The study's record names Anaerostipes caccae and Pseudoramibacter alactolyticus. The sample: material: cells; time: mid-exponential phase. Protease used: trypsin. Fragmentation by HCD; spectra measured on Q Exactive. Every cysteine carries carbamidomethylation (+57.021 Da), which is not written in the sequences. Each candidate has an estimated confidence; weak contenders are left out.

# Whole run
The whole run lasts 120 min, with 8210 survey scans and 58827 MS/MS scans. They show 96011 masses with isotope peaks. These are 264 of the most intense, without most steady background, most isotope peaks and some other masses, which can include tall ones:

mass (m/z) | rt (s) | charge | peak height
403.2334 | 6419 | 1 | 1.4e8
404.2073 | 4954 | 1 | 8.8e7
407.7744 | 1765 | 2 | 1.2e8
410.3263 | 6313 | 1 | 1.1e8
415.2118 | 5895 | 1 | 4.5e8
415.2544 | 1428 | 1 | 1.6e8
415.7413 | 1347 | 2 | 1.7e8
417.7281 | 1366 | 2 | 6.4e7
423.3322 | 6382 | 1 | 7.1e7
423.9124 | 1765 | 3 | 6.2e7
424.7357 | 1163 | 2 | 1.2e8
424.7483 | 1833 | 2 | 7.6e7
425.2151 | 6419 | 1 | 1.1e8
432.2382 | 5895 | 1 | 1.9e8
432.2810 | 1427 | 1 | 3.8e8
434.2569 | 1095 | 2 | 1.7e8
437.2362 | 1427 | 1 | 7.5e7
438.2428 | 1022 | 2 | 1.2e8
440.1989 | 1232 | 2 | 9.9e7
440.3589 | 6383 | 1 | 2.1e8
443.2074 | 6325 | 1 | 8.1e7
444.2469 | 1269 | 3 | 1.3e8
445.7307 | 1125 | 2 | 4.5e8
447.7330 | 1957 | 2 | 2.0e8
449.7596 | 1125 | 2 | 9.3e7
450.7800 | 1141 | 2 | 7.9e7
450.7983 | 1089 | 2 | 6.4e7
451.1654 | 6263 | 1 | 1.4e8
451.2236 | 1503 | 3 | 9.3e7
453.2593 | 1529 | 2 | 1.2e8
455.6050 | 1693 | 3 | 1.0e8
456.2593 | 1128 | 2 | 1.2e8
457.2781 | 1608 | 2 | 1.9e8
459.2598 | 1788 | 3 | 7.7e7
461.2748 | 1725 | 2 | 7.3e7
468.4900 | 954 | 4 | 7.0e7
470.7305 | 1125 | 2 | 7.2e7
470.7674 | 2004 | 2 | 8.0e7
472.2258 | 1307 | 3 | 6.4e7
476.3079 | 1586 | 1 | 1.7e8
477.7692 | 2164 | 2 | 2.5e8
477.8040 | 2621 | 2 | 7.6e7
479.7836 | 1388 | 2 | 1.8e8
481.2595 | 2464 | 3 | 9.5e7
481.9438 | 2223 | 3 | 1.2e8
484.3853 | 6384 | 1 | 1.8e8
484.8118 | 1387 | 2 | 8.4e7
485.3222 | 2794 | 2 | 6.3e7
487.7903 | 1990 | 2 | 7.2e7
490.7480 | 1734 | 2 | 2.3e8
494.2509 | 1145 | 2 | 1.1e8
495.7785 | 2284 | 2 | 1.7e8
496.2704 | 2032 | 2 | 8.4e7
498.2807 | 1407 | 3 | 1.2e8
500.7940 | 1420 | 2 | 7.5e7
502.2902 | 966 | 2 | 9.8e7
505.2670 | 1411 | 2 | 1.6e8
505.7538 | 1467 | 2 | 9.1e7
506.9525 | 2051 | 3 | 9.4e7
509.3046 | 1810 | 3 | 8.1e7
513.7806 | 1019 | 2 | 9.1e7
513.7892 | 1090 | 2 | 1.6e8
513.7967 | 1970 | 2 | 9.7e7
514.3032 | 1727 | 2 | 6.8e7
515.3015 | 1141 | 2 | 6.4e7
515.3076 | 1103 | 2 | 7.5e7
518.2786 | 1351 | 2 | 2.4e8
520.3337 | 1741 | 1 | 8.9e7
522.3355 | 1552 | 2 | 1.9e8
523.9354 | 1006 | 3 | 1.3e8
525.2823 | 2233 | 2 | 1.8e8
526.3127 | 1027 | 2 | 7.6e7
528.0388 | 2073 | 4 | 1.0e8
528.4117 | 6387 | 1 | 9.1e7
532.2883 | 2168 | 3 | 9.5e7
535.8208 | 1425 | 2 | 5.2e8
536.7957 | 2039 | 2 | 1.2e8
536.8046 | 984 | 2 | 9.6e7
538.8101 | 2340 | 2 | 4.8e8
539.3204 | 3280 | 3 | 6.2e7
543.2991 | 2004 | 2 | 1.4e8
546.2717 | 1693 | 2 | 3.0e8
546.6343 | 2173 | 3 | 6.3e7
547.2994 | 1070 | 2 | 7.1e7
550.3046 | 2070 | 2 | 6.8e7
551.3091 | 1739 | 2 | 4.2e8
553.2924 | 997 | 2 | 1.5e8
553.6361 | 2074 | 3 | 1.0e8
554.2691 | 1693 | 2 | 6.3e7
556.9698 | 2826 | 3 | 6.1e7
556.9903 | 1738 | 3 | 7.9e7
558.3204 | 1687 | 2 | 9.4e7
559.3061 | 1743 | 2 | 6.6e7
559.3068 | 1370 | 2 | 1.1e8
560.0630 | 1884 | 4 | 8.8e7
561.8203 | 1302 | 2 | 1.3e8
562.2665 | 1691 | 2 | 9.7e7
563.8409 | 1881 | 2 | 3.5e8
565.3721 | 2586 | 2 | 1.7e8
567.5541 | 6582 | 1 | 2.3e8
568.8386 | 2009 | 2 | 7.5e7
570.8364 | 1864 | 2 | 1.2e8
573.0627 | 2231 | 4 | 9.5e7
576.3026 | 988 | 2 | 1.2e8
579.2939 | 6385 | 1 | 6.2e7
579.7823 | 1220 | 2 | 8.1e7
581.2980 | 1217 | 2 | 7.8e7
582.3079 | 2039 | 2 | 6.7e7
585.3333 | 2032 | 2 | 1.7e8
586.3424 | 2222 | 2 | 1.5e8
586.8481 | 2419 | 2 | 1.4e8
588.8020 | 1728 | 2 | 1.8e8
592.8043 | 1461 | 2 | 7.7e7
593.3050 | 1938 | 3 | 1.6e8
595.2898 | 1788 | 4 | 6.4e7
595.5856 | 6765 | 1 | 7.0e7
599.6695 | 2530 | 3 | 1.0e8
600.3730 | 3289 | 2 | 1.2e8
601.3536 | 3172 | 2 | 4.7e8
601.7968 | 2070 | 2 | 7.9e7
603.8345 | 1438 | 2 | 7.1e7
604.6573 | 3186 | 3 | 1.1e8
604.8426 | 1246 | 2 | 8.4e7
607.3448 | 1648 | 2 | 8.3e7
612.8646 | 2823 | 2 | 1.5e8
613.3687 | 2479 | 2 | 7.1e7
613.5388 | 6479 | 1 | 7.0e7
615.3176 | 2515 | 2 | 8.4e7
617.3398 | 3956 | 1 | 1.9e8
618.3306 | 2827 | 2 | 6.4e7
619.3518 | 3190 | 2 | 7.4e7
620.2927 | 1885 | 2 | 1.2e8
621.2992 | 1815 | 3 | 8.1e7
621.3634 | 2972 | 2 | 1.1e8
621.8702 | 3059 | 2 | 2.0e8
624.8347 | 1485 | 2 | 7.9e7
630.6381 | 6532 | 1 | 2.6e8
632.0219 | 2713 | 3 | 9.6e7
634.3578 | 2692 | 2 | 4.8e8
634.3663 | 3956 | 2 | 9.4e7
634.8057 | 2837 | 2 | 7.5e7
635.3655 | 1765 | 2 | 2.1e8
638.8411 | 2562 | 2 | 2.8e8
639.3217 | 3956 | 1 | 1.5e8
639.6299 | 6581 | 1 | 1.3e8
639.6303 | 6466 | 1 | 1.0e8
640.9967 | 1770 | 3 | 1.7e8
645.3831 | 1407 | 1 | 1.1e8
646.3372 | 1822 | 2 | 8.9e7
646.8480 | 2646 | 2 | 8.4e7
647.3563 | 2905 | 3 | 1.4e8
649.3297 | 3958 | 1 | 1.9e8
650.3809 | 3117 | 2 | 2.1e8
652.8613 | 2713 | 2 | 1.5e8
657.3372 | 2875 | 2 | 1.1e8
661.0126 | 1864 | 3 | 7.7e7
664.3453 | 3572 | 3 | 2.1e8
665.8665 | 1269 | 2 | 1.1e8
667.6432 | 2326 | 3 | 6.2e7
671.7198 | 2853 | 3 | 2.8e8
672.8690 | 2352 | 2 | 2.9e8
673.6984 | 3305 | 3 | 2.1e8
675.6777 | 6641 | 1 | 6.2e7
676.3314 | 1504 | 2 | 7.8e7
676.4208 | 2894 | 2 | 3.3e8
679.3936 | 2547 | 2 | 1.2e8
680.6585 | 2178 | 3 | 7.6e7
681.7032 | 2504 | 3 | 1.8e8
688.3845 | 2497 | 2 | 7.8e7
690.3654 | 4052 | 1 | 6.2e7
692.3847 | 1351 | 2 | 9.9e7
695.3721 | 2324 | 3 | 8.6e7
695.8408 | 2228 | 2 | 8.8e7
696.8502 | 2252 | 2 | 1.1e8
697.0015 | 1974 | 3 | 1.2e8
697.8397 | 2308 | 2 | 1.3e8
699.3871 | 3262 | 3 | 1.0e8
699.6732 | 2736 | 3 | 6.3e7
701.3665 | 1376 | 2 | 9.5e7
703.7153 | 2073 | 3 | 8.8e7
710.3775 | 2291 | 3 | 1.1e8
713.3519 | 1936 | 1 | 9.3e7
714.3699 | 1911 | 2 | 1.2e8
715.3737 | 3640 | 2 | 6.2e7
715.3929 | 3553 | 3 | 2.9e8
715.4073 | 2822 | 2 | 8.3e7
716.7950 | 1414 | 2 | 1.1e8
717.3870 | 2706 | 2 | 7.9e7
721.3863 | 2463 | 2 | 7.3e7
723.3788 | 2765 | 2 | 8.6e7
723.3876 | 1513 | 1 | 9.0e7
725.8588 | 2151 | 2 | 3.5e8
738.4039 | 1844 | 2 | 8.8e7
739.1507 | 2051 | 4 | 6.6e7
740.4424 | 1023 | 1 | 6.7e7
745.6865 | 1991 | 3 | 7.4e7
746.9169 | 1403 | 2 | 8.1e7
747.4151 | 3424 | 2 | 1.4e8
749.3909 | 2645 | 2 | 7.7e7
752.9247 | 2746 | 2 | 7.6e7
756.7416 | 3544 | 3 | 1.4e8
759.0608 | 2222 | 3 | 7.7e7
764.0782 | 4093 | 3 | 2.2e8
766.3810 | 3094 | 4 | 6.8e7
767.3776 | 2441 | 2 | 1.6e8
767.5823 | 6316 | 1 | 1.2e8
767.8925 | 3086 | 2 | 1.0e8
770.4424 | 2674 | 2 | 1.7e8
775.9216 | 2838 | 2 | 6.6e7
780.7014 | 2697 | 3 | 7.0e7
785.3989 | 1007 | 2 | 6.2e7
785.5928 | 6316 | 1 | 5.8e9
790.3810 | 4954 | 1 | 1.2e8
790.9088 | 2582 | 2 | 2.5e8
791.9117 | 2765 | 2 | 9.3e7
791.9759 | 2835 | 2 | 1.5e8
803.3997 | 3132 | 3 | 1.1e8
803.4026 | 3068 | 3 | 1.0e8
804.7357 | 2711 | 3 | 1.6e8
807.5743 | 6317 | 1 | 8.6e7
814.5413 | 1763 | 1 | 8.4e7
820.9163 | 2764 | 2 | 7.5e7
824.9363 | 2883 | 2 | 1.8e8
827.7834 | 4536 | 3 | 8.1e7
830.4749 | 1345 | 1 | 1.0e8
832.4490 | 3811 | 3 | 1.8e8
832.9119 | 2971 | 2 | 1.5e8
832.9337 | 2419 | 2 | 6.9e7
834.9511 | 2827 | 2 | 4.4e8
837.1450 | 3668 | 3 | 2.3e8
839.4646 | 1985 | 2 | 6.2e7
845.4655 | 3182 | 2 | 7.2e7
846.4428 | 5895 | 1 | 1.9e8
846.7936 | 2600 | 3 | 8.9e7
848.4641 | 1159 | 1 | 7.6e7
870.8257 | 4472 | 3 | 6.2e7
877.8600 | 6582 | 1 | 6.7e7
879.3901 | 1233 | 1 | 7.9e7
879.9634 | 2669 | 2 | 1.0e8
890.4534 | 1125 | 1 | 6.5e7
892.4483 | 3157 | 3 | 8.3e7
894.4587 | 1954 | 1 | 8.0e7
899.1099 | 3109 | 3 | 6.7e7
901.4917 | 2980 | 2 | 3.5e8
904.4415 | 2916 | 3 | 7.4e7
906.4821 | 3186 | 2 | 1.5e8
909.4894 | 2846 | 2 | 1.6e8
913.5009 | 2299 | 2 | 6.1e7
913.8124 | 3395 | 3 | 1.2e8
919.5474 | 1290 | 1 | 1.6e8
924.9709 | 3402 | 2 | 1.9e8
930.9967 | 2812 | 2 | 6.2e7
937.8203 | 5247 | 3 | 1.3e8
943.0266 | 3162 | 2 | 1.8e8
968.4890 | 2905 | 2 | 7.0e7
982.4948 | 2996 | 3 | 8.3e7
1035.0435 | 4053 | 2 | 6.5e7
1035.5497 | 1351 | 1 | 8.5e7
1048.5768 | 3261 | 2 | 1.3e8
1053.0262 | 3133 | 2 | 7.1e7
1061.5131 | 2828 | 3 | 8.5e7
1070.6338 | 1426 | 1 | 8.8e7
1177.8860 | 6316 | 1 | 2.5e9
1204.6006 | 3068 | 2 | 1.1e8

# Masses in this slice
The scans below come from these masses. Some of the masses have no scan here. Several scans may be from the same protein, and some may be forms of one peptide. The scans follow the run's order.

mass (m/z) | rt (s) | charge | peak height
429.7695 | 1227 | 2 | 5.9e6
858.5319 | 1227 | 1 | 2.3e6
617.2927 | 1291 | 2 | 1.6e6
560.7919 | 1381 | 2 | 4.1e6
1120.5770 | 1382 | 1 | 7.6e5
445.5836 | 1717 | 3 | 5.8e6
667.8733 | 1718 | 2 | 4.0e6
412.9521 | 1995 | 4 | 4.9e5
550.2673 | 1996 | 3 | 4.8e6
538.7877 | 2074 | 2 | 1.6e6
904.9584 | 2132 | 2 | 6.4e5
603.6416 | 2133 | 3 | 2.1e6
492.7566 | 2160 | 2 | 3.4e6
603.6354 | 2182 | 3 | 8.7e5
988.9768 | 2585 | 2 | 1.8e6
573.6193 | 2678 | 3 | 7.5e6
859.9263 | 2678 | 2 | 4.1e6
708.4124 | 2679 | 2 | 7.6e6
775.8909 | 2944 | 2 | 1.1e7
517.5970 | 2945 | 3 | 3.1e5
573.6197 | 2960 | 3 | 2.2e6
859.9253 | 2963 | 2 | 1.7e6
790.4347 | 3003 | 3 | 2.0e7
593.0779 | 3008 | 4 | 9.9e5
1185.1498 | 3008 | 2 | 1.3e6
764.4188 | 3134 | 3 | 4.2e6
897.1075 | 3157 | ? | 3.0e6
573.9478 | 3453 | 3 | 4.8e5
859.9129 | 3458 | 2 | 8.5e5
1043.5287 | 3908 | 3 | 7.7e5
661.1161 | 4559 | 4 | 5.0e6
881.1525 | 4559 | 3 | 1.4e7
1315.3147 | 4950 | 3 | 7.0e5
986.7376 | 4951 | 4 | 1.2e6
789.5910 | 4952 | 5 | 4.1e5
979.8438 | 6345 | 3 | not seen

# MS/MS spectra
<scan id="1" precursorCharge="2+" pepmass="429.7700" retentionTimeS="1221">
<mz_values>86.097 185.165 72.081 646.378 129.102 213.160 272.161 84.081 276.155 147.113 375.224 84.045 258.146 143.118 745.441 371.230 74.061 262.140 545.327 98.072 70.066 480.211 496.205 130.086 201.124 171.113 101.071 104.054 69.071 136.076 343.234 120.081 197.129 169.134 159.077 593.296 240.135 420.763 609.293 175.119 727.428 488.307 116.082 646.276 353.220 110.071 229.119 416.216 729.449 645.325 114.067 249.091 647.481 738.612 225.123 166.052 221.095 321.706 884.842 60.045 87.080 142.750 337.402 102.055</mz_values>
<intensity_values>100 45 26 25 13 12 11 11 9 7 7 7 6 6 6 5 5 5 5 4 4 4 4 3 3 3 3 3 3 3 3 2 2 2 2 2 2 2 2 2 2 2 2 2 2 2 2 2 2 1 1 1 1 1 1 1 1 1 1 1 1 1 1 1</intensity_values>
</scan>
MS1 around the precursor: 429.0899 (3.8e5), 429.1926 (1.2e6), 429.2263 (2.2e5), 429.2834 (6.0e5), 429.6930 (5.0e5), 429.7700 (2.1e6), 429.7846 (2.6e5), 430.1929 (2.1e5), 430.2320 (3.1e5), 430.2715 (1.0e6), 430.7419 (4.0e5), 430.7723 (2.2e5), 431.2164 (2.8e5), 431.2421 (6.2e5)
Fragment matches: 147.113 (y1) | 276.155 (y2) | 375.224 (y3) | 488.307 (y4) | 545.327 (y5) | 646.378 (y6) | 745.441 (y7) | 213.160 (b2) | 371.230 (b4) | 129.102 (y1-18) | 130.086 (y1-17) | 258.146 (y2-18) | 727.428 (y7-18) | 353.220 (b4-18) | 185.165 (a2) | 343.234 (a4) | 420.763 (parent-18^2) | 143.118 (int. GL-28) | 159.077 (int. TG) | 171.113 (int. GL) | 201.124 (int. VT) | 229.119 (int. VE) | 272.161 (int. TGL) | 72.081 (imm. V) | 74.061 (imm. T) | 84.045 (imm. E-18) | 84.081 (imm. K-17) | 86.097 (imm. L/I) | 102.055 (imm. E)
Candidate: IVTGLVEK
Reliability: 99%
Other possibilities: none close

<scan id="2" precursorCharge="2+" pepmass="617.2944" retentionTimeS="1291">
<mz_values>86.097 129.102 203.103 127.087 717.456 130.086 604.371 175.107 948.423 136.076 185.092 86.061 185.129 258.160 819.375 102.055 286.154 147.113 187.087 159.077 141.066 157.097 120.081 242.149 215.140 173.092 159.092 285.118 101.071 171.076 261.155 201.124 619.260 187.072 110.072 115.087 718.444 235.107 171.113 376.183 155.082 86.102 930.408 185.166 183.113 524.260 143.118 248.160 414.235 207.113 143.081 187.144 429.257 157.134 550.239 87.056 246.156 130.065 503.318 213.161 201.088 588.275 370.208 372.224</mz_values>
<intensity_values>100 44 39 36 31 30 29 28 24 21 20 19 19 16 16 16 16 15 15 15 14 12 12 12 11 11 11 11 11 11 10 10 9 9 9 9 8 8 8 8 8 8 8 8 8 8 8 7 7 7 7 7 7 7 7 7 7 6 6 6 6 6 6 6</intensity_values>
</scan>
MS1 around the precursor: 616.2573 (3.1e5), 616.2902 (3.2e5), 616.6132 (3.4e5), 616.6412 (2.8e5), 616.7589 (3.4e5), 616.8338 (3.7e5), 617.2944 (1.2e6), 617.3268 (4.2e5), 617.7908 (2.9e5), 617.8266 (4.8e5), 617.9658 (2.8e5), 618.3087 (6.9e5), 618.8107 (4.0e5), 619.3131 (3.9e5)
Fragment matches: 147.113 (y1) | 261.155 (y2) | 376.183 (y3) | 619.260 (y5) | 819.375 (y7) | 948.423 (y8) | 286.154 (b2) | 129.102 (y1-18) | 130.086 (y1-17) | 930.408 (y8-18) | 258.160 (a2) | 86.097 (imm. L/I) | 87.056 (imm. N) | 102.055 (imm. E) | 159.092 (imm. W)
Candidate: VWESLNEDNK
Reliability: 99%
Other possibilities: none close

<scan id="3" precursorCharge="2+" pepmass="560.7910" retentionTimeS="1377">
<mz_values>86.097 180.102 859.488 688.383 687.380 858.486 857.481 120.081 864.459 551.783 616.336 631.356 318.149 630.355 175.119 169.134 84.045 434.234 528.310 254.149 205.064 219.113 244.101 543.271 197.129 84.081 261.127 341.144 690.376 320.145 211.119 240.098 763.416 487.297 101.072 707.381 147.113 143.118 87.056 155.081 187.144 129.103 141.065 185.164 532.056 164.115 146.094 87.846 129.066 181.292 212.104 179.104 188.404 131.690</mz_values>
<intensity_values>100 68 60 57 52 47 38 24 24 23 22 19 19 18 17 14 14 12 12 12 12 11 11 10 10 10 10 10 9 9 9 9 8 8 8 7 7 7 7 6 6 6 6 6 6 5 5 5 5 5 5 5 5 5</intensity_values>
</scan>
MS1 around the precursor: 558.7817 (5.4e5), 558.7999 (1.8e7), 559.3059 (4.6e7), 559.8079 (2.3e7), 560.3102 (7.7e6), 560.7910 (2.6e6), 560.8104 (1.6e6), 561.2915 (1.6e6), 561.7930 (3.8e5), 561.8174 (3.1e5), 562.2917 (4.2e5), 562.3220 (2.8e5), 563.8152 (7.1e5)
Fragment matches: 175.119 (y1) | 487.297 (y4) | 616.336 (y5) | 763.416 (y6) | 864.459 (y7) | 240.098 (b2-17) | 341.144 (b3-17) | 101.072 (a1) | 551.783 (parent-18^2) | 84.045 (imm. E-18) | 86.097 (imm. L/I) | 120.081 (imm. F)
Candidate: QQTFEQALR
Reliability: 99%
Other possibilities: none close
Further peaks fit a co-eluting peptide: IM(ox)GIGPVASTR (2+, m/z 559.31): 261.127 (b2) | 318.149 (b3) | 434.234 (y4) | 630.355 (y6) | 687.380 (y7) | 857.481 (y9)

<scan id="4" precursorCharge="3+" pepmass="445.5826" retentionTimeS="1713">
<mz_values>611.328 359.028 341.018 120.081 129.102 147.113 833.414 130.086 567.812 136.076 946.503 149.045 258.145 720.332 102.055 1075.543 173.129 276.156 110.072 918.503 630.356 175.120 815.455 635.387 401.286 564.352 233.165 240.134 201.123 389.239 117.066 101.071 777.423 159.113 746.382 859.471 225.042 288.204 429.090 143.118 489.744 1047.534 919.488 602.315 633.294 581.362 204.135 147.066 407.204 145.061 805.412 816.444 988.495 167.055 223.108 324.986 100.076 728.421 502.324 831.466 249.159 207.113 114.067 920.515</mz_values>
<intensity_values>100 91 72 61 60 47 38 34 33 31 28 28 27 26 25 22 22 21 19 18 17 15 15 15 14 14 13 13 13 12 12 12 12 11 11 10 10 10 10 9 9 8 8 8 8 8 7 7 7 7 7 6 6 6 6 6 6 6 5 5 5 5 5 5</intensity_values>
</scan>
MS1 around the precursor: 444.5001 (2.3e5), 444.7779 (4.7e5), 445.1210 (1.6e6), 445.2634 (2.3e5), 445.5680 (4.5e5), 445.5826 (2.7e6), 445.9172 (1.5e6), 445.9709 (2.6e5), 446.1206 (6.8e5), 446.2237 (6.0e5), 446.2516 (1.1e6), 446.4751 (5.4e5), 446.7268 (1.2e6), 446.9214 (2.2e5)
Fragment matches: 147.113 (y1) | 276.156 (y2) | 389.239 (y3) | 502.324 (y4) | 815.455 (y7) | 567.812 (y9^2) | 611.328 (y10^2) | 201.123 (b2) | 833.414 (b7) | 946.503 (b8) | 129.102 (y1-18) | 130.086 (y1-17) | 258.145 (y2-18) | 173.129 (a2) | 918.503 (a8) | 407.204 (int. SYR) | 102.055 (imm. E) | 136.076 (imm. Y)
Candidate: LSYRPSELLEK
Reliability: 99%
Other possibilities: none close

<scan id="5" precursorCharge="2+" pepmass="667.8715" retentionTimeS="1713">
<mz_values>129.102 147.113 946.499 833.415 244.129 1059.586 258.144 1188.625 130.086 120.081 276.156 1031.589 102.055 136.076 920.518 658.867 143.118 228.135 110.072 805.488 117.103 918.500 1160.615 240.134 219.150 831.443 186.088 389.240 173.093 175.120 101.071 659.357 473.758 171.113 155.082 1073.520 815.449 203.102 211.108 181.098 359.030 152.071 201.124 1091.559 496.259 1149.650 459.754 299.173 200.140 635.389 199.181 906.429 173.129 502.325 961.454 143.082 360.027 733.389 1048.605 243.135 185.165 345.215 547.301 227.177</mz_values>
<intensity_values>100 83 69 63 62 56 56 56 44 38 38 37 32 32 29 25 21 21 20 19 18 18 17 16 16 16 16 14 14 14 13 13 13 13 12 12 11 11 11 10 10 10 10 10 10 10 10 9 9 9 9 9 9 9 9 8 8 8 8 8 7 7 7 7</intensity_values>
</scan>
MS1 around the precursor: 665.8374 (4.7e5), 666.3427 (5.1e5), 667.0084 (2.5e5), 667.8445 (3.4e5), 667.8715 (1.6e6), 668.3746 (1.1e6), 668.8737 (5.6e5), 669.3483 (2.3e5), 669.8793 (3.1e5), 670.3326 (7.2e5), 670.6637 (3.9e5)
Same neutral mass as scan 4, at another charge and at about the same time. Shared peaks include scan 4's b2, b7, b8, y1, y2, y3, y4 and y7.
Fragment matches: 147.113 (y1) | 276.156 (y2) | 389.240 (y3) | 502.325 (y4) | 815.449 (y7) | 201.124 (b2) | 833.415 (b7) | 946.499 (b8) | 473.758 (b8^2) | 1059.586 (b9) | 1188.625 (b10) | 129.102 (y1-18) | 130.086 (y1-17) | 258.144 (y2-18) | 173.129 (a2) | 918.500 (a8) | 1031.589 (a9) | 658.867 (parent-18^2) | 659.357 (parent-17^2) | 199.181 (int. LL-28) | 227.177 (int. LL) | 243.135 (int. EL) | 102.055 (imm. E) | 136.076 (imm. Y)
Candidate: LSYRPSELLEK
Reliability: 99%
Other possibilities: none close

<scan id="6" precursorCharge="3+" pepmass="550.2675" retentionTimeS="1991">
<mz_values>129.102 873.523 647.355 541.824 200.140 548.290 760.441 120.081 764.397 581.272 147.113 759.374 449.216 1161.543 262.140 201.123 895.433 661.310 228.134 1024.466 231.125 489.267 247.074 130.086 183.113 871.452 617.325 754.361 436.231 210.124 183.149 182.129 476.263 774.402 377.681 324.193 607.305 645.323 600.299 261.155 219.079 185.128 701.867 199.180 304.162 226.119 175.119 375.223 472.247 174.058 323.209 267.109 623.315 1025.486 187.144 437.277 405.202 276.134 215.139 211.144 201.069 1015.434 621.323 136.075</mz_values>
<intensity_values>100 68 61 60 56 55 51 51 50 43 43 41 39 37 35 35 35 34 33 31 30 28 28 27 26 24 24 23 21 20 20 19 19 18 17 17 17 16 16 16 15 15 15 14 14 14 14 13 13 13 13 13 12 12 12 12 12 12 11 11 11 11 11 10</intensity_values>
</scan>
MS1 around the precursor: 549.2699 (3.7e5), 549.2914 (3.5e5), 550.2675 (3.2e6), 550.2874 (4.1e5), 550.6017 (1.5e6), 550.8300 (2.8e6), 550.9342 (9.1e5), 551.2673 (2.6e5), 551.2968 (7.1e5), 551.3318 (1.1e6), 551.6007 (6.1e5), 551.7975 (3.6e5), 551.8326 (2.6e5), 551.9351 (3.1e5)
Fragment matches: 147.113 (y1) | 262.140 (y2) | 375.223 (y3) | 489.267 (y4) | 617.325 (y5) | 764.397 (y6) | 895.433 (y7) | 1161.543 (y9) | 581.272 (y9^2) | 645.323 (y10^2) | 701.867 (y11^2) | 759.374 (y12^2) | 247.074 (b2) | 754.361 (b6) | 377.681 (b6^2) | 129.102 (y1-18) | 130.086 (y1-17) | 600.299 (y5-17) | 607.305 (b5-18) | 1015.434 (b8-17) | 219.079 (a2) | 120.081 (imm. F)
Candidate: MDLKHEMFQNLDK
Reliability: 99%
Other possibilities: none close
Further peaks fit a co-eluting peptide: QVILVVGMNK (2+, m/z 550.83): 228.134 (b2) | 261.155 (y2) | 449.216 (y4) | 548.290 (y5) | 647.355 (y6) | 760.441 (y7) | 873.523 (y8)

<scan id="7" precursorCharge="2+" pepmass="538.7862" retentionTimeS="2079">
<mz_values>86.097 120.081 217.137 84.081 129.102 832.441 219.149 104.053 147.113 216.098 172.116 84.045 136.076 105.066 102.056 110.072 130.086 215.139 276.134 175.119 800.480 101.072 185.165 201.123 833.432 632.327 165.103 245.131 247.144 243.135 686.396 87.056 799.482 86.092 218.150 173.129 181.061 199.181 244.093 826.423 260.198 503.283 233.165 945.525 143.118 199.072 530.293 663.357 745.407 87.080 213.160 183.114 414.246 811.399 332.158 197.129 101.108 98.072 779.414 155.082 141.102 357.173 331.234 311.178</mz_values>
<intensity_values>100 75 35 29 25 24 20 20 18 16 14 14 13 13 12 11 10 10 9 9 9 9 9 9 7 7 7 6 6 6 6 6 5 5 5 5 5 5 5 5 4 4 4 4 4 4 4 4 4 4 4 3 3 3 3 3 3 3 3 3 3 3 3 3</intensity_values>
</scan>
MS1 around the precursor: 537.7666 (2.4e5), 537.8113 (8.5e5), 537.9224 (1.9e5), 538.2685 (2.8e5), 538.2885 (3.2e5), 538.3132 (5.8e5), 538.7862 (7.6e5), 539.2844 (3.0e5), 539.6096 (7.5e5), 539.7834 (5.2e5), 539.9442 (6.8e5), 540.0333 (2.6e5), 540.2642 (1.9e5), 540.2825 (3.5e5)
Fragment matches: 147.113 (y1) | 260.198 (y2) | 503.283 (y4) | 632.327 (y5) | 745.407 (y6) | 832.441 (y7) | 945.525 (y8) | 245.131 (b2) | 129.102 (y1-18) | 130.086 (y1-17) | 217.137 (a2) | 84.045 (imm. E-18) | 84.081 (imm. K-17) | 86.097 (imm. L/I) | 87.056 (imm. N) | 101.108 (imm. K) | 102.056 (imm. E) | 104.053 (imm. M)
Candidate: MLSLENELK
Reliability: 99%
Other possibilities: none close

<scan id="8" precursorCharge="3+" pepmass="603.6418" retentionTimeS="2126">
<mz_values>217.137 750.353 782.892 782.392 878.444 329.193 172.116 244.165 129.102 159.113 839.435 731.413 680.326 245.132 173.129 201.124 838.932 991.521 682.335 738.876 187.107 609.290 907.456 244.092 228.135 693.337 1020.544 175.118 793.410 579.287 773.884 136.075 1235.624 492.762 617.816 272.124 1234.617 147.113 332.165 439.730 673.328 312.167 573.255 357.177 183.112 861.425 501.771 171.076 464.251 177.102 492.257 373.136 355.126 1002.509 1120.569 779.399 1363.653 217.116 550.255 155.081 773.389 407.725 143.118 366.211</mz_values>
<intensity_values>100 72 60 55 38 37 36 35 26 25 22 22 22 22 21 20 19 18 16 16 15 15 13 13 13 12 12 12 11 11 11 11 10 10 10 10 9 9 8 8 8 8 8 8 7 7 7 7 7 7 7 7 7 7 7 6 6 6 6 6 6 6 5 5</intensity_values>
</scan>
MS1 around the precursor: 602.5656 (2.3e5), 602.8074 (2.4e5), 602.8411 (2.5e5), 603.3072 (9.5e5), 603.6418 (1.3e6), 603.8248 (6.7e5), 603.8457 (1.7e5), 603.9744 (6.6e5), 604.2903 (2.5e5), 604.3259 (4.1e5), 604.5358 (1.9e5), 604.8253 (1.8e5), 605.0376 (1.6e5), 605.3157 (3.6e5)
Fragment matches: 175.118 (y1) | 329.193 (y3) | 492.257 (y4) | 579.287 (y5) | 693.337 (y6) | 750.353 (y7) | 878.444 (y8) | 439.730 (y8^2) | 991.521 (y9) | 1120.569 (y10) | 1234.617 (y11) | 617.816 (y11^2) | 1363.653 (y12) | 682.335 (y12^2) | 738.876 (y13^2) | 782.392 (y14^2) | 838.932 (y15^2) | 245.132 (b2) | 332.165 (b3) | 312.167 (y3-17) | 861.425 (y8-17) | 609.290 (y11-17^2) | 673.328 (y12-18^2) | 773.389 (y14-18^2) | 773.884 (y14-17^2) | 217.137 (a2) | 155.081 (int. PG) | 173.129 (int. LS-28) | 183.112 (int. LS-18) | 201.124 (int. LS) | 244.092 (int. EN) | 355.126 (int. ENE-18) | 357.177 (int. LEN) | 373.136 (int. ENE) | 136.075 (imm. Y) | 782.892 (y14^2 M+1) | 839.435 (y15^2 M+1) | 1235.624 (y11 M+1)
Candidate: MLSLENELKGNSYPGR picked at isotope +1
Reliability: 99%
Other possibilities: none close

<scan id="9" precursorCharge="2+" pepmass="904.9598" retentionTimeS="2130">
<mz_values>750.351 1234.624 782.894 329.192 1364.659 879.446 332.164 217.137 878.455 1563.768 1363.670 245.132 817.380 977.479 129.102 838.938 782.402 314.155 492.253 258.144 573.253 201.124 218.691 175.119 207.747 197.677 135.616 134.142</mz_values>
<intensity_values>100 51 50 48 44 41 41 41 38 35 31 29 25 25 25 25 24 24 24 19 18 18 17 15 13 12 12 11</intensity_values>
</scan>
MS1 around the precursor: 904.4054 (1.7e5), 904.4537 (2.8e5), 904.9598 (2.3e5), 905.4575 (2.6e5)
Fragment matches: 175.119 (y1) | 329.192 (y3) | 492.253 (y4) | 750.351 (y7) | 878.455 (y8) | 1234.624 (y11) | 1363.670 (y12) | 1563.768 (y14) | 782.402 (y14^2) | 838.938 (y15^2) | 245.132 (b2) | 332.164 (b3) | 817.380 (b7) | 314.155 (b3-18) | 217.137 (a2) | 201.124 (int. LS)
Candidate: MLSLENELKGNSYPGR picked at isotope +1
Reliability: 99%
Other possibilities: none close

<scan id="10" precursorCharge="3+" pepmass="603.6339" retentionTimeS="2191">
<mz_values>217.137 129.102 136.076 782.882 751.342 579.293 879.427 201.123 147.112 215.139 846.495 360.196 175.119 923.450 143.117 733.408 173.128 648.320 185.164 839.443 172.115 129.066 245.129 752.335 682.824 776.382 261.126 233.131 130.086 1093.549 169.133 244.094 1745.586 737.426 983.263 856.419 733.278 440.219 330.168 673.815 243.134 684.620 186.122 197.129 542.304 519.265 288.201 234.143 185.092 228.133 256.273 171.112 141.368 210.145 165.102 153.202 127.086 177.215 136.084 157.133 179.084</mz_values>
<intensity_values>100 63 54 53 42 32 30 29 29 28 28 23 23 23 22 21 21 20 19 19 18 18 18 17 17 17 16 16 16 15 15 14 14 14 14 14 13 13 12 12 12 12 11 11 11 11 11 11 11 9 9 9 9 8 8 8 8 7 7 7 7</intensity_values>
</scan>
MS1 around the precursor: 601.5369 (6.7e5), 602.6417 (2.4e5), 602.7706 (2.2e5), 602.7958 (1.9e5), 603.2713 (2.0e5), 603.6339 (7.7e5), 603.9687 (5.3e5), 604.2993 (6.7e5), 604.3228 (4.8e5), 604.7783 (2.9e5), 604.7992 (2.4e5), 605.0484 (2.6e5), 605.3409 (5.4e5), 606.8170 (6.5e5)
Fragment matches: 175.119 (y1) | 165.102 (y3^2) | 579.293 (y5) | 751.342 (y7) | 879.427 (y8) | 440.219 (y8^2) | 682.824 (y12^2) | 782.882 (y14^2) | 245.129 (b2) | 673.815 (y12-18^2) | 217.137 (a2) | 330.168 (int. SLE) | 136.076 (imm. Y)
Candidate: MLSLENELKGN(deam)SYPGR
Reliability: 85%
Other possibilities: none close

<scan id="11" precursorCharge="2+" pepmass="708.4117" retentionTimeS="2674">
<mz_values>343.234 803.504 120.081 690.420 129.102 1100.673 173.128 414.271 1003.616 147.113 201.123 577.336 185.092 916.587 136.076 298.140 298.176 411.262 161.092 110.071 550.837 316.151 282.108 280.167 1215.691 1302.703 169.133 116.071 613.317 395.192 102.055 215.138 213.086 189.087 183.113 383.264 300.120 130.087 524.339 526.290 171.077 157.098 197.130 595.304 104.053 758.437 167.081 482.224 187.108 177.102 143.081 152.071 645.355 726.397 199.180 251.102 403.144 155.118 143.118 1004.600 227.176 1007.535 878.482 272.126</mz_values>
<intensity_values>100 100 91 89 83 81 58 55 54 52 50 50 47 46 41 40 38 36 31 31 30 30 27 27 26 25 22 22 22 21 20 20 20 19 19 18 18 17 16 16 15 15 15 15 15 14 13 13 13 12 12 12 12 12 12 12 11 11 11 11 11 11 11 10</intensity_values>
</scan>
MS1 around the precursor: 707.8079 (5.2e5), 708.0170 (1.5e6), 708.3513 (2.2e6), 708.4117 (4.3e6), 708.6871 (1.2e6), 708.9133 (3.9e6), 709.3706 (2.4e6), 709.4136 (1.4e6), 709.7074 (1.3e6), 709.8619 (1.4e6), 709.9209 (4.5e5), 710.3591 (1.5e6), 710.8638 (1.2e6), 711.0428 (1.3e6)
Fragment matches: 147.113 (y1) | 343.234 (y3) | 414.271 (y4) | 577.336 (y5) | 690.420 (y6) | 803.504 (y7) | 916.587 (y8) | 1003.616 (y9) | 1100.673 (y10) | 550.837 (y10^2) | 1215.691 (y11) | 201.123 (b2) | 316.151 (b3) | 613.317 (b6) | 726.397 (b7) | 129.102 (y1-18) | 130.087 (y1-17) | 183.113 (b2-18) | 298.140 (b3-18) | 395.192 (b4-18) | 482.224 (b5-18) | 595.304 (b6-18) | 173.128 (a2) | 157.098 (int. PS-28) | 167.081 (int. PS-18) | 169.133 (int. PV-28) | 185.092 (int. PS) | 197.130 (int. PV) | 199.180 (int. LI-28) | 213.086 (int. DP) | 227.176 (int. LI) | 280.167 (int. PSL-18) | 282.108 (int. SDP-18) | 298.176 (int. PSL) | 300.120 (int. SDP) | 411.262 (int. PSLI) | 136.076 (imm. Y)
Candidate: LSDPSLIIYAPVK
Reliability: 99%
Other possibilities: none close

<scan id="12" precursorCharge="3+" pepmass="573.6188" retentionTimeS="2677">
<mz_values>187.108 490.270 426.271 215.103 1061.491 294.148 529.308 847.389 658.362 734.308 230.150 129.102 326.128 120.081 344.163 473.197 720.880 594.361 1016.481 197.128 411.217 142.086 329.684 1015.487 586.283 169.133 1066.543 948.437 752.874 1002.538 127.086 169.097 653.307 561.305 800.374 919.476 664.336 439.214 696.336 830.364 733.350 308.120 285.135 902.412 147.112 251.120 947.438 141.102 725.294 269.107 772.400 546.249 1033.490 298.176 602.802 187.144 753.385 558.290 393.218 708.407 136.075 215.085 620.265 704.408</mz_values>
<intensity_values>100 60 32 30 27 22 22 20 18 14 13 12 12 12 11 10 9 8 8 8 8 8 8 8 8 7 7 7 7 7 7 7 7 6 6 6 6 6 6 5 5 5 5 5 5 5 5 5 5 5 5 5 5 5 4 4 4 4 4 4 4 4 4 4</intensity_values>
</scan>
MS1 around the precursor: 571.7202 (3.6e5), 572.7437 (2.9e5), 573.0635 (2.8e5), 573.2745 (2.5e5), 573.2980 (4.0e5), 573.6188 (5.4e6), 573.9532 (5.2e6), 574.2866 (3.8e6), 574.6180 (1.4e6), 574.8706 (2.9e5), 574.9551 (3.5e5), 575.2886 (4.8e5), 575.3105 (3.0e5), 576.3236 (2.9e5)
Fragment matches: 147.112 (y1) | 294.148 (y2) | 393.218 (y3) | 490.270 (y4) | 561.305 (y5) | 658.362 (y6) | 329.684 (y6^2) | 772.400 (y7) | 919.476 (y8) | 1066.543 (y9) | 696.336 (y12^2) | 752.874 (y13^2) | 215.103 (b2) | 653.307 (b6) | 800.374 (b7) | 947.438 (b8) | 1061.491 (b9) | 129.102 (y1-18) | 230.150 (y2-64) | 426.271 (y4-64) | 594.361 (y6-64) | 708.407 (y7-64) | 1002.538 (y9-64) | 664.336 (y12-64^2) | 720.880 (y13-64^2) | 187.108 (a2) | 1033.490 (a9) | 141.102 (int. PA-28) | 169.097 (int. PA) | 169.133 (int. PV-28) | 197.128 (int. PV) | 269.107 (int. MH) | 285.135 (int. HF) | 326.128 (int. GMH) | 344.163 (int. PVM(ox)) | 439.214 (int. IGMH) | 473.197 (int. GMHF) | 546.249 (int. HFFN) | 120.081 (imm. F)
Candidate: DVIGMHFFNPAPVM(ox)K
Reliability: 99%
Other possibilities: none close

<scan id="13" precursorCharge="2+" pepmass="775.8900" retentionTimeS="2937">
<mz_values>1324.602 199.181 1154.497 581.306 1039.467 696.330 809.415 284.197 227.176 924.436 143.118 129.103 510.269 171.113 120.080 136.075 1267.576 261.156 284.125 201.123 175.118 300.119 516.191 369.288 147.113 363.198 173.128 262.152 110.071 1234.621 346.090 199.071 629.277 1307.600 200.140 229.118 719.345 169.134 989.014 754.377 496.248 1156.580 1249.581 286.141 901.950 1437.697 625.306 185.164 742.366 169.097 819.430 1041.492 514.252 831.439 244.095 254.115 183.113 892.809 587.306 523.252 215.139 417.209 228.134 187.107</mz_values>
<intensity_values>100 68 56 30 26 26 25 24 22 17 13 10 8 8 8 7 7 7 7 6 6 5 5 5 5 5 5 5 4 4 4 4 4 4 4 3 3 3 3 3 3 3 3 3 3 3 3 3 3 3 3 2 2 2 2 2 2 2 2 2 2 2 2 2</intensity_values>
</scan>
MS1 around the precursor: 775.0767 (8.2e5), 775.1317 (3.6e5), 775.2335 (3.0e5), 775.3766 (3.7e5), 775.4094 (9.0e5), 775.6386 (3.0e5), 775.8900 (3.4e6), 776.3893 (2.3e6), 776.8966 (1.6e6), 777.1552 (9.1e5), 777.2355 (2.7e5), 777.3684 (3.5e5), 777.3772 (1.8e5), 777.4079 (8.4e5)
Fragment matches: 175.118 (y1) | 262.152 (y2) | 363.198 (y3) | 510.269 (y4) | 581.306 (y5) | 696.330 (y6) | 809.415 (y7) | 924.436 (y8) | 1039.467 (y9) | 1154.497 (y10) | 1267.576 (y11) | 1324.602 (y12) | 1437.697 (y13) | 719.345 (y13^2) | 227.176 (b2) | 284.197 (b3) | 742.366 (b7) | 1249.581 (y11-18) | 199.181 (a2) | 143.118 (int. IG-28) | 171.113 (int. IG) | 201.123 (int. LD-28) | 229.118 (int. LD) | 286.141 (int. GLD) | 346.090 (int. DDD) | 120.080 (imm. F)
Candidate: LIGLDDDIDAFTSR
Reliability: 99%
Other possibilities: none close

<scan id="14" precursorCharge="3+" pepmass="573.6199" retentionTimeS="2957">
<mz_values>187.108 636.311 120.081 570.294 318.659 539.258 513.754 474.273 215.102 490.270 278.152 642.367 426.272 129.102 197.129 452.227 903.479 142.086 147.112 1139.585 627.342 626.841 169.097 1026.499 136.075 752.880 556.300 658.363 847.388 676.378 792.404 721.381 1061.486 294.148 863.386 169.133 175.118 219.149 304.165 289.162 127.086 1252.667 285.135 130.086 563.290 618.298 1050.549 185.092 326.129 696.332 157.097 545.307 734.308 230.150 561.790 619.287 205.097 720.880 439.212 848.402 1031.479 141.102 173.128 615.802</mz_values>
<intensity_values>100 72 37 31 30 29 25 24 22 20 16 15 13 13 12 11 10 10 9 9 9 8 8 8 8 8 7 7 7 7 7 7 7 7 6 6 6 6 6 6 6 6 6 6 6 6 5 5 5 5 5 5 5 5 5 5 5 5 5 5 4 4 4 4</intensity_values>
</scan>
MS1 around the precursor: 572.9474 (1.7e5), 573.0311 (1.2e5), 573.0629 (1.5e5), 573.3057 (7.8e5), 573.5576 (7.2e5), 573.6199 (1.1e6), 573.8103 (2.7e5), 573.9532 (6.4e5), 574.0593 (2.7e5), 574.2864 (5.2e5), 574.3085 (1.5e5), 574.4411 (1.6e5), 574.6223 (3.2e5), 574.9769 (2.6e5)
Same precursor as scan 12, but 5 min later. A modification may sit on another residue here, which would move the fragments between the two sites. The peaks in common include scan 12's b2, y1, y12^2 and y13^2.
Fragment matches: 147.112 (y1) | 278.152 (y2) | 474.273 (y4) | 545.307 (y5) | 642.367 (y6) | 903.479 (y8) | 1050.549 (y9) | 696.332 (y12^2) | 752.880 (y13^2) | 215.102 (b2) | 129.102 (y1-18) | 130.086 (y1-17) | 187.108 (a2) | 120.081 (imm. F)
Candidate: DVIGM(ox)HFFNPAPVMK
Reliability: 99%
Other possibilities: none close

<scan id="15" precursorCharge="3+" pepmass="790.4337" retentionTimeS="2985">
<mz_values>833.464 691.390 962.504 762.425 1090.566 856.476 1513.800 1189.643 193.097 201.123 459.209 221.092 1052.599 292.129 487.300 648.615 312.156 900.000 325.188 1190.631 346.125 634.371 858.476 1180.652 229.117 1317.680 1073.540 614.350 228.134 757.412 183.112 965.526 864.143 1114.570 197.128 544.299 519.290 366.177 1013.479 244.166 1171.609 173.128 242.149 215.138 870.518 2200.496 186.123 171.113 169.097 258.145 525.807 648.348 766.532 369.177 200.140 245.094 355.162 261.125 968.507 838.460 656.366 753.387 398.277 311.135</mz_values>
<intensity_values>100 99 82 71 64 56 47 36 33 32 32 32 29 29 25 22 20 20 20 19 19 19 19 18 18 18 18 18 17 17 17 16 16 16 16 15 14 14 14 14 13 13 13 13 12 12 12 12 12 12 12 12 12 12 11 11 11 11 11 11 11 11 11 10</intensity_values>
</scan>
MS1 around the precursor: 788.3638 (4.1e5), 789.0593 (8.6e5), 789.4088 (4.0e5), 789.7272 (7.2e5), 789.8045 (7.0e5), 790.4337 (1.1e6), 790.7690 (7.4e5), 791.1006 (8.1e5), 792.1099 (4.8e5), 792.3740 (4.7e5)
Fragment matches: 487.300 (y4) | 634.371 (y5) | 691.390 (y6) | 762.425 (y7) | 833.464 (y8) | 962.504 (y9) | 1090.566 (y10) | 1189.643 (y11) | 1317.680 (y12) | 1513.800 (y14) | 201.123 (b2) | 459.209 (b4) | 757.412 (b7) | 856.476 (b8) | 1052.599 (b10) | 1180.652 (b11) | 1073.540 (y10-17) | 1171.609 (y11-18) | 183.112 (b2-18) | 312.156 (b3-18) | 838.460 (b8-18) | 173.128 (a2) | 171.113 (int. IG) | 186.123 (int. GK) | 197.128 (int. VP) | 200.140 (int. VQ-28) | 228.134 (int. VQ) | 325.188 (int. PVQ) | 346.125 (int. SEE) | 398.277 (int. IGKV)
Candidate: ISEEIGKVPVQVQEAAGFVVNR
Reliability: 99%
Other possibilities: none close

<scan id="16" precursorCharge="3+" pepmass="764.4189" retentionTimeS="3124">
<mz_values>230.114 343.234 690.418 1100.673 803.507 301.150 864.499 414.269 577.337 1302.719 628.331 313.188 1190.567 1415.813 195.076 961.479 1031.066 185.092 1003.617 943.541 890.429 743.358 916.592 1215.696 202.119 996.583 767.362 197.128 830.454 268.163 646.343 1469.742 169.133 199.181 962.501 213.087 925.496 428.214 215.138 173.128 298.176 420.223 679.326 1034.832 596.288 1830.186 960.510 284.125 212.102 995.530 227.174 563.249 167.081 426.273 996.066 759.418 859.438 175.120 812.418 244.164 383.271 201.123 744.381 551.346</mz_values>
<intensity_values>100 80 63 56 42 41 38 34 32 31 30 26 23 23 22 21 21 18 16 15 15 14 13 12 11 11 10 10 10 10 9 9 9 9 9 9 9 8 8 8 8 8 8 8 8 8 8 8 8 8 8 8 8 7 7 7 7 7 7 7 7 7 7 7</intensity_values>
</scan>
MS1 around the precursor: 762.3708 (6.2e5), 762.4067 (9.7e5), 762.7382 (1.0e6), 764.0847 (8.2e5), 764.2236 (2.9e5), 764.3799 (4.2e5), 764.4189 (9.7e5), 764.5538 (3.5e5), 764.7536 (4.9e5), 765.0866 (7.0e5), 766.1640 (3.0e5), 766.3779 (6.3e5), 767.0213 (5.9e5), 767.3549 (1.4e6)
Fragment matches: 343.234 (y3) | 414.269 (y4) | 577.337 (y5) | 690.418 (y6) | 803.507 (y7) | 916.592 (y8) | 1003.617 (y9) | 1100.673 (y10) | 1215.696 (y11) | 1302.719 (y12) | 1415.813 (y13) | 864.499 (y16^2) | 1031.066 (y19^2) | 230.114 (b2) | 301.150 (b3) | 563.249 (b5) | 1190.567 (b11) | 744.381 (b14^2) | 212.102 (b2-18) | 213.087 (b2-17) | 284.125 (b3-17) | 679.326 (b13-17^2) | 1469.742 (b14-18) | 202.119 (a2) | 167.081 (int. PS-18) | 169.133 (int. PV-28) | 173.128 (int. LS-28) | 185.092 (int. PS) | 197.128 (int. PV) | 199.181 (int. LI-28) | 201.123 (int. LS) | 227.174 (int. LI) | 268.163 (int. APV) | 298.176 (int. PSL) | 313.188 (int. PSK) | 426.273 (int. PSKL) | 428.214 (int. DPSK) | 628.331 (int. PSKLSD)
Candidate: TQAFDPSKLSDPSLIIYAPVK picked at isotope +1
Reliability: 99%
Other possibilities: none close

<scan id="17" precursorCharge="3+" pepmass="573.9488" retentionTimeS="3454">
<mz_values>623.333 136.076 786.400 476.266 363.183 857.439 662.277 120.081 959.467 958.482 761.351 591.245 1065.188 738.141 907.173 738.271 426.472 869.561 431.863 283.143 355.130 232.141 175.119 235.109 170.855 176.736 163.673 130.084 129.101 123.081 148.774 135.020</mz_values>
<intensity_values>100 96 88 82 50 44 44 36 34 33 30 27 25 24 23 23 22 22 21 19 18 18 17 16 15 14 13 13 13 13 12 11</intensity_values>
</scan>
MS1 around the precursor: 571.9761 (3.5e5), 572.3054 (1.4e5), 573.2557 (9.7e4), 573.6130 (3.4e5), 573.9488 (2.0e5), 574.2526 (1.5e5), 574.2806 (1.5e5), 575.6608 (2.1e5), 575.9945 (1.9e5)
Fragment matches: 175.119 (y1) | 232.141 (y2) | 363.183 (y3) | 476.266 (y4) | 623.333 (y5) | 786.400 (y6) | 857.439 (y7) | 958.482 (y8) | 591.245 (b6) | 662.277 (b7) | 761.351 (b8) | 235.109 (int. AY) | 120.081 (imm. F) | 136.076 (imm. Y)
Candidate: SPN(deam)GAYAVTAYFIMGR picked at isotope +1
Reliability: 90%
Other possibilities: none close

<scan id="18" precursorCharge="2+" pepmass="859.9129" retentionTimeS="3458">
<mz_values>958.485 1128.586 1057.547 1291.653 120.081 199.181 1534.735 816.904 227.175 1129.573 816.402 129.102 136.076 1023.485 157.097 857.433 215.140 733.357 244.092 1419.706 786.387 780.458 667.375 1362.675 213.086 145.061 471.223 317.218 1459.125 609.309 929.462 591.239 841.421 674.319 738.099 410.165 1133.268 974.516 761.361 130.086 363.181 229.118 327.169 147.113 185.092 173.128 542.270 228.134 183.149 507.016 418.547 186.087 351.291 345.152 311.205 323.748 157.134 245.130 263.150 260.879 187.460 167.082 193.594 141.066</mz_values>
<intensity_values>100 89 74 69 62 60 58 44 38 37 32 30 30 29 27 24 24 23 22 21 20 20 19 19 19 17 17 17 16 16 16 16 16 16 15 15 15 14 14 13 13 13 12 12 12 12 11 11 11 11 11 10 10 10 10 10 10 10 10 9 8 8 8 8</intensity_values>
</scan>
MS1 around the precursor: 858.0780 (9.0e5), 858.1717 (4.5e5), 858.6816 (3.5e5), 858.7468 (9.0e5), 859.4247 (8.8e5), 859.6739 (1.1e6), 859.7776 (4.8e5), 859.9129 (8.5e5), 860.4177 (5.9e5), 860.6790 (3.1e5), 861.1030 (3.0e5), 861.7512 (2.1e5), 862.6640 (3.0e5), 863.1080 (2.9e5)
Fragment matches: 363.181 (y3) | 786.387 (y6) | 857.433 (y7) | 958.485 (y8) | 1057.547 (y9) | 1128.586 (y10) | 1291.653 (y11) | 1362.675 (y12) | 1419.706 (y13) | 1534.735 (y14) | 816.402 (y15^2) | 185.092 (b2) | 591.239 (b6) | 167.082 (b2-18) | 410.165 (b5-18) | 157.097 (a2) | 213.086 (int. PN(deam)) | 244.092 (int. N(deam)GA) | 245.130 (int. IM) | 120.081 (imm. F) | 136.076 (imm. Y) | 816.904 (y15^2 M+1)
Candidate: SPN(deam)GAYAVTAYFIMGR
Reliability: 99%
Other possibilities: none close

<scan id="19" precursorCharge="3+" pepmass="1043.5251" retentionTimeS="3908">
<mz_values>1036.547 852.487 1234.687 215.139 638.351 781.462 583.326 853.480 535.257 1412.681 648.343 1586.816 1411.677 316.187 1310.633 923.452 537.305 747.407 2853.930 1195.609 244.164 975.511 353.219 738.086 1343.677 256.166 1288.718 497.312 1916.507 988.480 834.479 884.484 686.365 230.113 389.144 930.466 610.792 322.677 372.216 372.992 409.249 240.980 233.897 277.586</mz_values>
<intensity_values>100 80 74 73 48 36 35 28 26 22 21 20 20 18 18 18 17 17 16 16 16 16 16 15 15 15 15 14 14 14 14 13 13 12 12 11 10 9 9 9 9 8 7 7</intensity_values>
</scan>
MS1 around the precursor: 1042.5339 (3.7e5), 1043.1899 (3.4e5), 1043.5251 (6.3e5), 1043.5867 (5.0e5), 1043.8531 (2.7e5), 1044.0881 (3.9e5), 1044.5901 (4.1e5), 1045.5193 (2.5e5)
Fragment matches: 535.257 (y4) | 648.343 (y5) | 747.407 (y6) | 975.511 (y8) | 1195.609 (y10) | 1310.633 (y11) | 1411.677 (y12) | 256.166 (b3) | 497.312 (b6) | 930.466 (b11) | 1412.681 (y12 M+1)
Candidate: VGVIGAGTM(ox)GAGIAQAFAQTDGYEVVLCDIK picked at isotope +1
Reliability: 90%
Other possibilities: none close

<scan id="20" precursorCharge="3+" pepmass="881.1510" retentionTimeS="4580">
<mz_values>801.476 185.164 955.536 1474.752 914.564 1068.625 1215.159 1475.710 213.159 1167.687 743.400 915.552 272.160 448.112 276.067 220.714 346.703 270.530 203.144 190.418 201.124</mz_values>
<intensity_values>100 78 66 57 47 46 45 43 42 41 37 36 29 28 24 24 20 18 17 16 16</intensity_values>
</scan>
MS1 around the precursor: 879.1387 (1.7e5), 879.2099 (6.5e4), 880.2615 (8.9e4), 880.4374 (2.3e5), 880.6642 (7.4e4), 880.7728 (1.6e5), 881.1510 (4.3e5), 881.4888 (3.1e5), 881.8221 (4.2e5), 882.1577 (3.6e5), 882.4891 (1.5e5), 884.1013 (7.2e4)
Fragment matches: 801.476 (y7) | 914.564 (y8) | 1474.752 (y13) | 1215.159 (y22^2) | 213.159 (b2) | 955.536 (b9) | 1068.625 (b10) | 1167.687 (b11) | 185.164 (a2) | 201.124 (int. VT) | 272.160 (int. TGL) | 276.067 (int. DC) | 448.112 (int. GDCD)
Candidate: IVTGLVEKDLVGDCDLIVEAILEK
Reliability: 90%
Other possibilities: none close

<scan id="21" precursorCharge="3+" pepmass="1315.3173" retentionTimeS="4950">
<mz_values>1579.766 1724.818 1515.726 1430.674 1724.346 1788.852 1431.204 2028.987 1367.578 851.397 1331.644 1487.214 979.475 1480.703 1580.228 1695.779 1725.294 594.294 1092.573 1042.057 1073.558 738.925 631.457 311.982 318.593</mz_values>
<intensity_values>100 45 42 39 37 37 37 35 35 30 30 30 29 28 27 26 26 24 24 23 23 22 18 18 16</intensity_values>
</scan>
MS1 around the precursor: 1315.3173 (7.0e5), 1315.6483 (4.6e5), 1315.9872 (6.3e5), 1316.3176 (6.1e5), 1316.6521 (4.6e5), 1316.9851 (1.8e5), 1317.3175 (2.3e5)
Fragment matches: 594.294 (y6) | 851.397 (y8) | 979.475 (y9) | 1092.573 (y10) | 1480.703 (y13) | 1579.766 (y14) | 1430.674 (y26^2) | 1487.214 (y27^2) | 1515.726 (y28^2) | 1695.779 (y32^2) | 1724.346 (y33^2)
Candidate: VGVIGAGTMGAGIAQAFAQTDGYEVVLCDIKQEFADGGK
Reliability: 90%
Other possibilities: none close

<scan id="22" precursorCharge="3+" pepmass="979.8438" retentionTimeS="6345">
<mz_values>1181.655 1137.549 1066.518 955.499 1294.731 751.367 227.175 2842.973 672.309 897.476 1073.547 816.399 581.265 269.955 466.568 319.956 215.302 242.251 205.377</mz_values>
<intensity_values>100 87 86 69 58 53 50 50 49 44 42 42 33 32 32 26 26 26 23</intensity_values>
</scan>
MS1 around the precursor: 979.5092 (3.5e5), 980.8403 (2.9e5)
Fragment matches: no assignments
Candidate: unknown

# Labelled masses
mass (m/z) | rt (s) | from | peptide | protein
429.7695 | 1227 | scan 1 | IVTGLVEK | 3-hydroxybutyryl-CoA dehydrogenase (E6MHW0)
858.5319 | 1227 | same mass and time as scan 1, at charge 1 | IVTGLVEK | 3-hydroxybutyryl-CoA dehydrogenase (E6MHW0)
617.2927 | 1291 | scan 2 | VWESLNEDNK | IMP cyclohydrolase-like protein (B0MGH1)
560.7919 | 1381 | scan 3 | QQTFEQALR | IMP cyclohydrolase-like protein (B0MGH1)
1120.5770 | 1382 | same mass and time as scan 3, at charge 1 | QQTFEQALR | IMP cyclohydrolase-like protein (B0MGH1)
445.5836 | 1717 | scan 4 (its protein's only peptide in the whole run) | LSYRPSELLEK | Phosphatidylglycerol lysyltransferase C-terminal domain-containing protein (B0MCP2) (rests on one peptide)
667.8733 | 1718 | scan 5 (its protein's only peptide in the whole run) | LSYRPSELLEK | Phosphatidylglycerol lysyltransferase C-terminal domain-containing protein (B0MCP2) (rests on one peptide)
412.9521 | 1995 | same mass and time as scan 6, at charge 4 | MDLKHEMFQNLDK | 3-hydroxybutyryl-CoA dehydrogenase (E6MHW0)
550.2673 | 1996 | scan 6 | MDLKHEMFQNLDK | 3-hydroxybutyryl-CoA dehydrogenase (E6MHW0)
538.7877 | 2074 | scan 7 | MLSLENELK | IMP cyclohydrolase-like protein (B0MGH1)
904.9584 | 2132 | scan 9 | MLSLENELKGNSYPGR picked at isotope +1 | IMP cyclohydrolase-like protein (B0MGH1)
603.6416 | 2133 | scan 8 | MLSLENELKGNSYPGR picked at isotope +1 | IMP cyclohydrolase-like protein (B0MGH1)
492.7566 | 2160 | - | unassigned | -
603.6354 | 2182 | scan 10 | MLSLENELKGN(deam)SYPGR | IMP cyclohydrolase-like protein (B0MGH1)
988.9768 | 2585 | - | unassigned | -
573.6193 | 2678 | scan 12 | DVIGMHFFNPAPVM(ox)K | 3-hydroxybutyryl-CoA dehydrogenase (E6MHW0)
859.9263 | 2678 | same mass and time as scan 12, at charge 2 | DVIGMHFFNPAPVM(ox)K | 3-hydroxybutyryl-CoA dehydrogenase (E6MHW0)
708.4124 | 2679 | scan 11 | LSDPSLIIYAPVK | IMP cyclohydrolase-like protein (B0MGH1)
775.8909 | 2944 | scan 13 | LIGLDDDIDAFTSR | IMP cyclohydrolase-like protein (B0MGH1)
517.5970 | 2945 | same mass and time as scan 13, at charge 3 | LIGLDDDIDAFTSR | IMP cyclohydrolase-like protein (B0MGH1)
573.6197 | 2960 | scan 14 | DVIGM(ox)HFFNPAPVMK | 3-hydroxybutyryl-CoA dehydrogenase (E6MHW0)
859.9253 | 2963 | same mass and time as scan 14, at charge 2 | DVIGM(ox)HFFNPAPVMK | 3-hydroxybutyryl-CoA dehydrogenase (E6MHW0)
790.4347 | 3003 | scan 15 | ISEEIGKVPVQVQEAAGFVVNR | 3-hydroxybutyryl-CoA dehydrogenase (E6MHW0)
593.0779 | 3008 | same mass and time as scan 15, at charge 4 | ISEEIGKVPVQVQEAAGFVVNR | 3-hydroxybutyryl-CoA dehydrogenase (E6MHW0)
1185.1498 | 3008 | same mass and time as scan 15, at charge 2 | ISEEIGKVPVQVQEAAGFVVNR | 3-hydroxybutyryl-CoA dehydrogenase (E6MHW0)
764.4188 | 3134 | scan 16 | TQAFDPSKLSDPSLIIYAPVK picked at isotope +1 | IMP cyclohydrolase-like protein (B0MGH1)
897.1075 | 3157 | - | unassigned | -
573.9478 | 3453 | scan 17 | SPN(deam)GAYAVTAYFIMGR picked at isotope +1 | IMP cyclohydrolase-like protein (B0MGH1)
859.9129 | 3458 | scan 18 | SPN(deam)GAYAVTAYFIMGR | IMP cyclohydrolase-like protein (B0MGH1)
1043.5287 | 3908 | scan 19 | VGVIGAGTM(ox)GAGIAQAFAQTDGYEVVLCDIK picked at isotope +1 | 3-hydroxybutyryl-CoA dehydrogenase (E6MHW0)
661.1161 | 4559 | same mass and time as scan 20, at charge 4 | IVTGLVEKDLVGDCDLIVEAILEK | 3-hydroxybutyryl-CoA dehydrogenase (E6MHW0)
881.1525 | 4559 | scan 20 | IVTGLVEKDLVGDCDLIVEAILEK | 3-hydroxybutyryl-CoA dehydrogenase (E6MHW0)
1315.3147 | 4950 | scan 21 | VGVIGAGTMGAGIAQAFAQTDGYEVVLCDIKQEFADGGK | 3-hydroxybutyryl-CoA dehydrogenase (E6MHW0)
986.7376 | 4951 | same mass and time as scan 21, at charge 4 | VGVIGAGTMGAGIAQAFAQTDGYEVVLCDIKQEFADGGK | 3-hydroxybutyryl-CoA dehydrogenase (E6MHW0)
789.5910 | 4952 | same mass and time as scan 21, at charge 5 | VGVIGAGTMGAGIAQAFAQTDGYEVVLCDIKQEFADGGK | 3-hydroxybutyryl-CoA dehydrogenase (E6MHW0)
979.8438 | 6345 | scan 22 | unassigned | -

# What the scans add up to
- Scans 1, 6, 12, 14, 15, 19, 20 and 21: 7 peptides of 3-hydroxybutyryl-CoA dehydrogenase (HMP0721_1665, E6MHW0, Pseudoramibacter alactolyticus). These scans cover residues 3-41, 69-105, 132-146 and 167-188 of its 281 residues.
- Scans 2, 3, 7, 8, 9, 10, 11, 13, 16, 17 and 18: 8 peptides of IMP cyclohydrolase-like protein (ANACAC_02684, B0MGH1, Anaerostipes caccae). These scans cover residues 3-18, 25-40, 58-78, 102-110 and 190-213 of its 237 residues.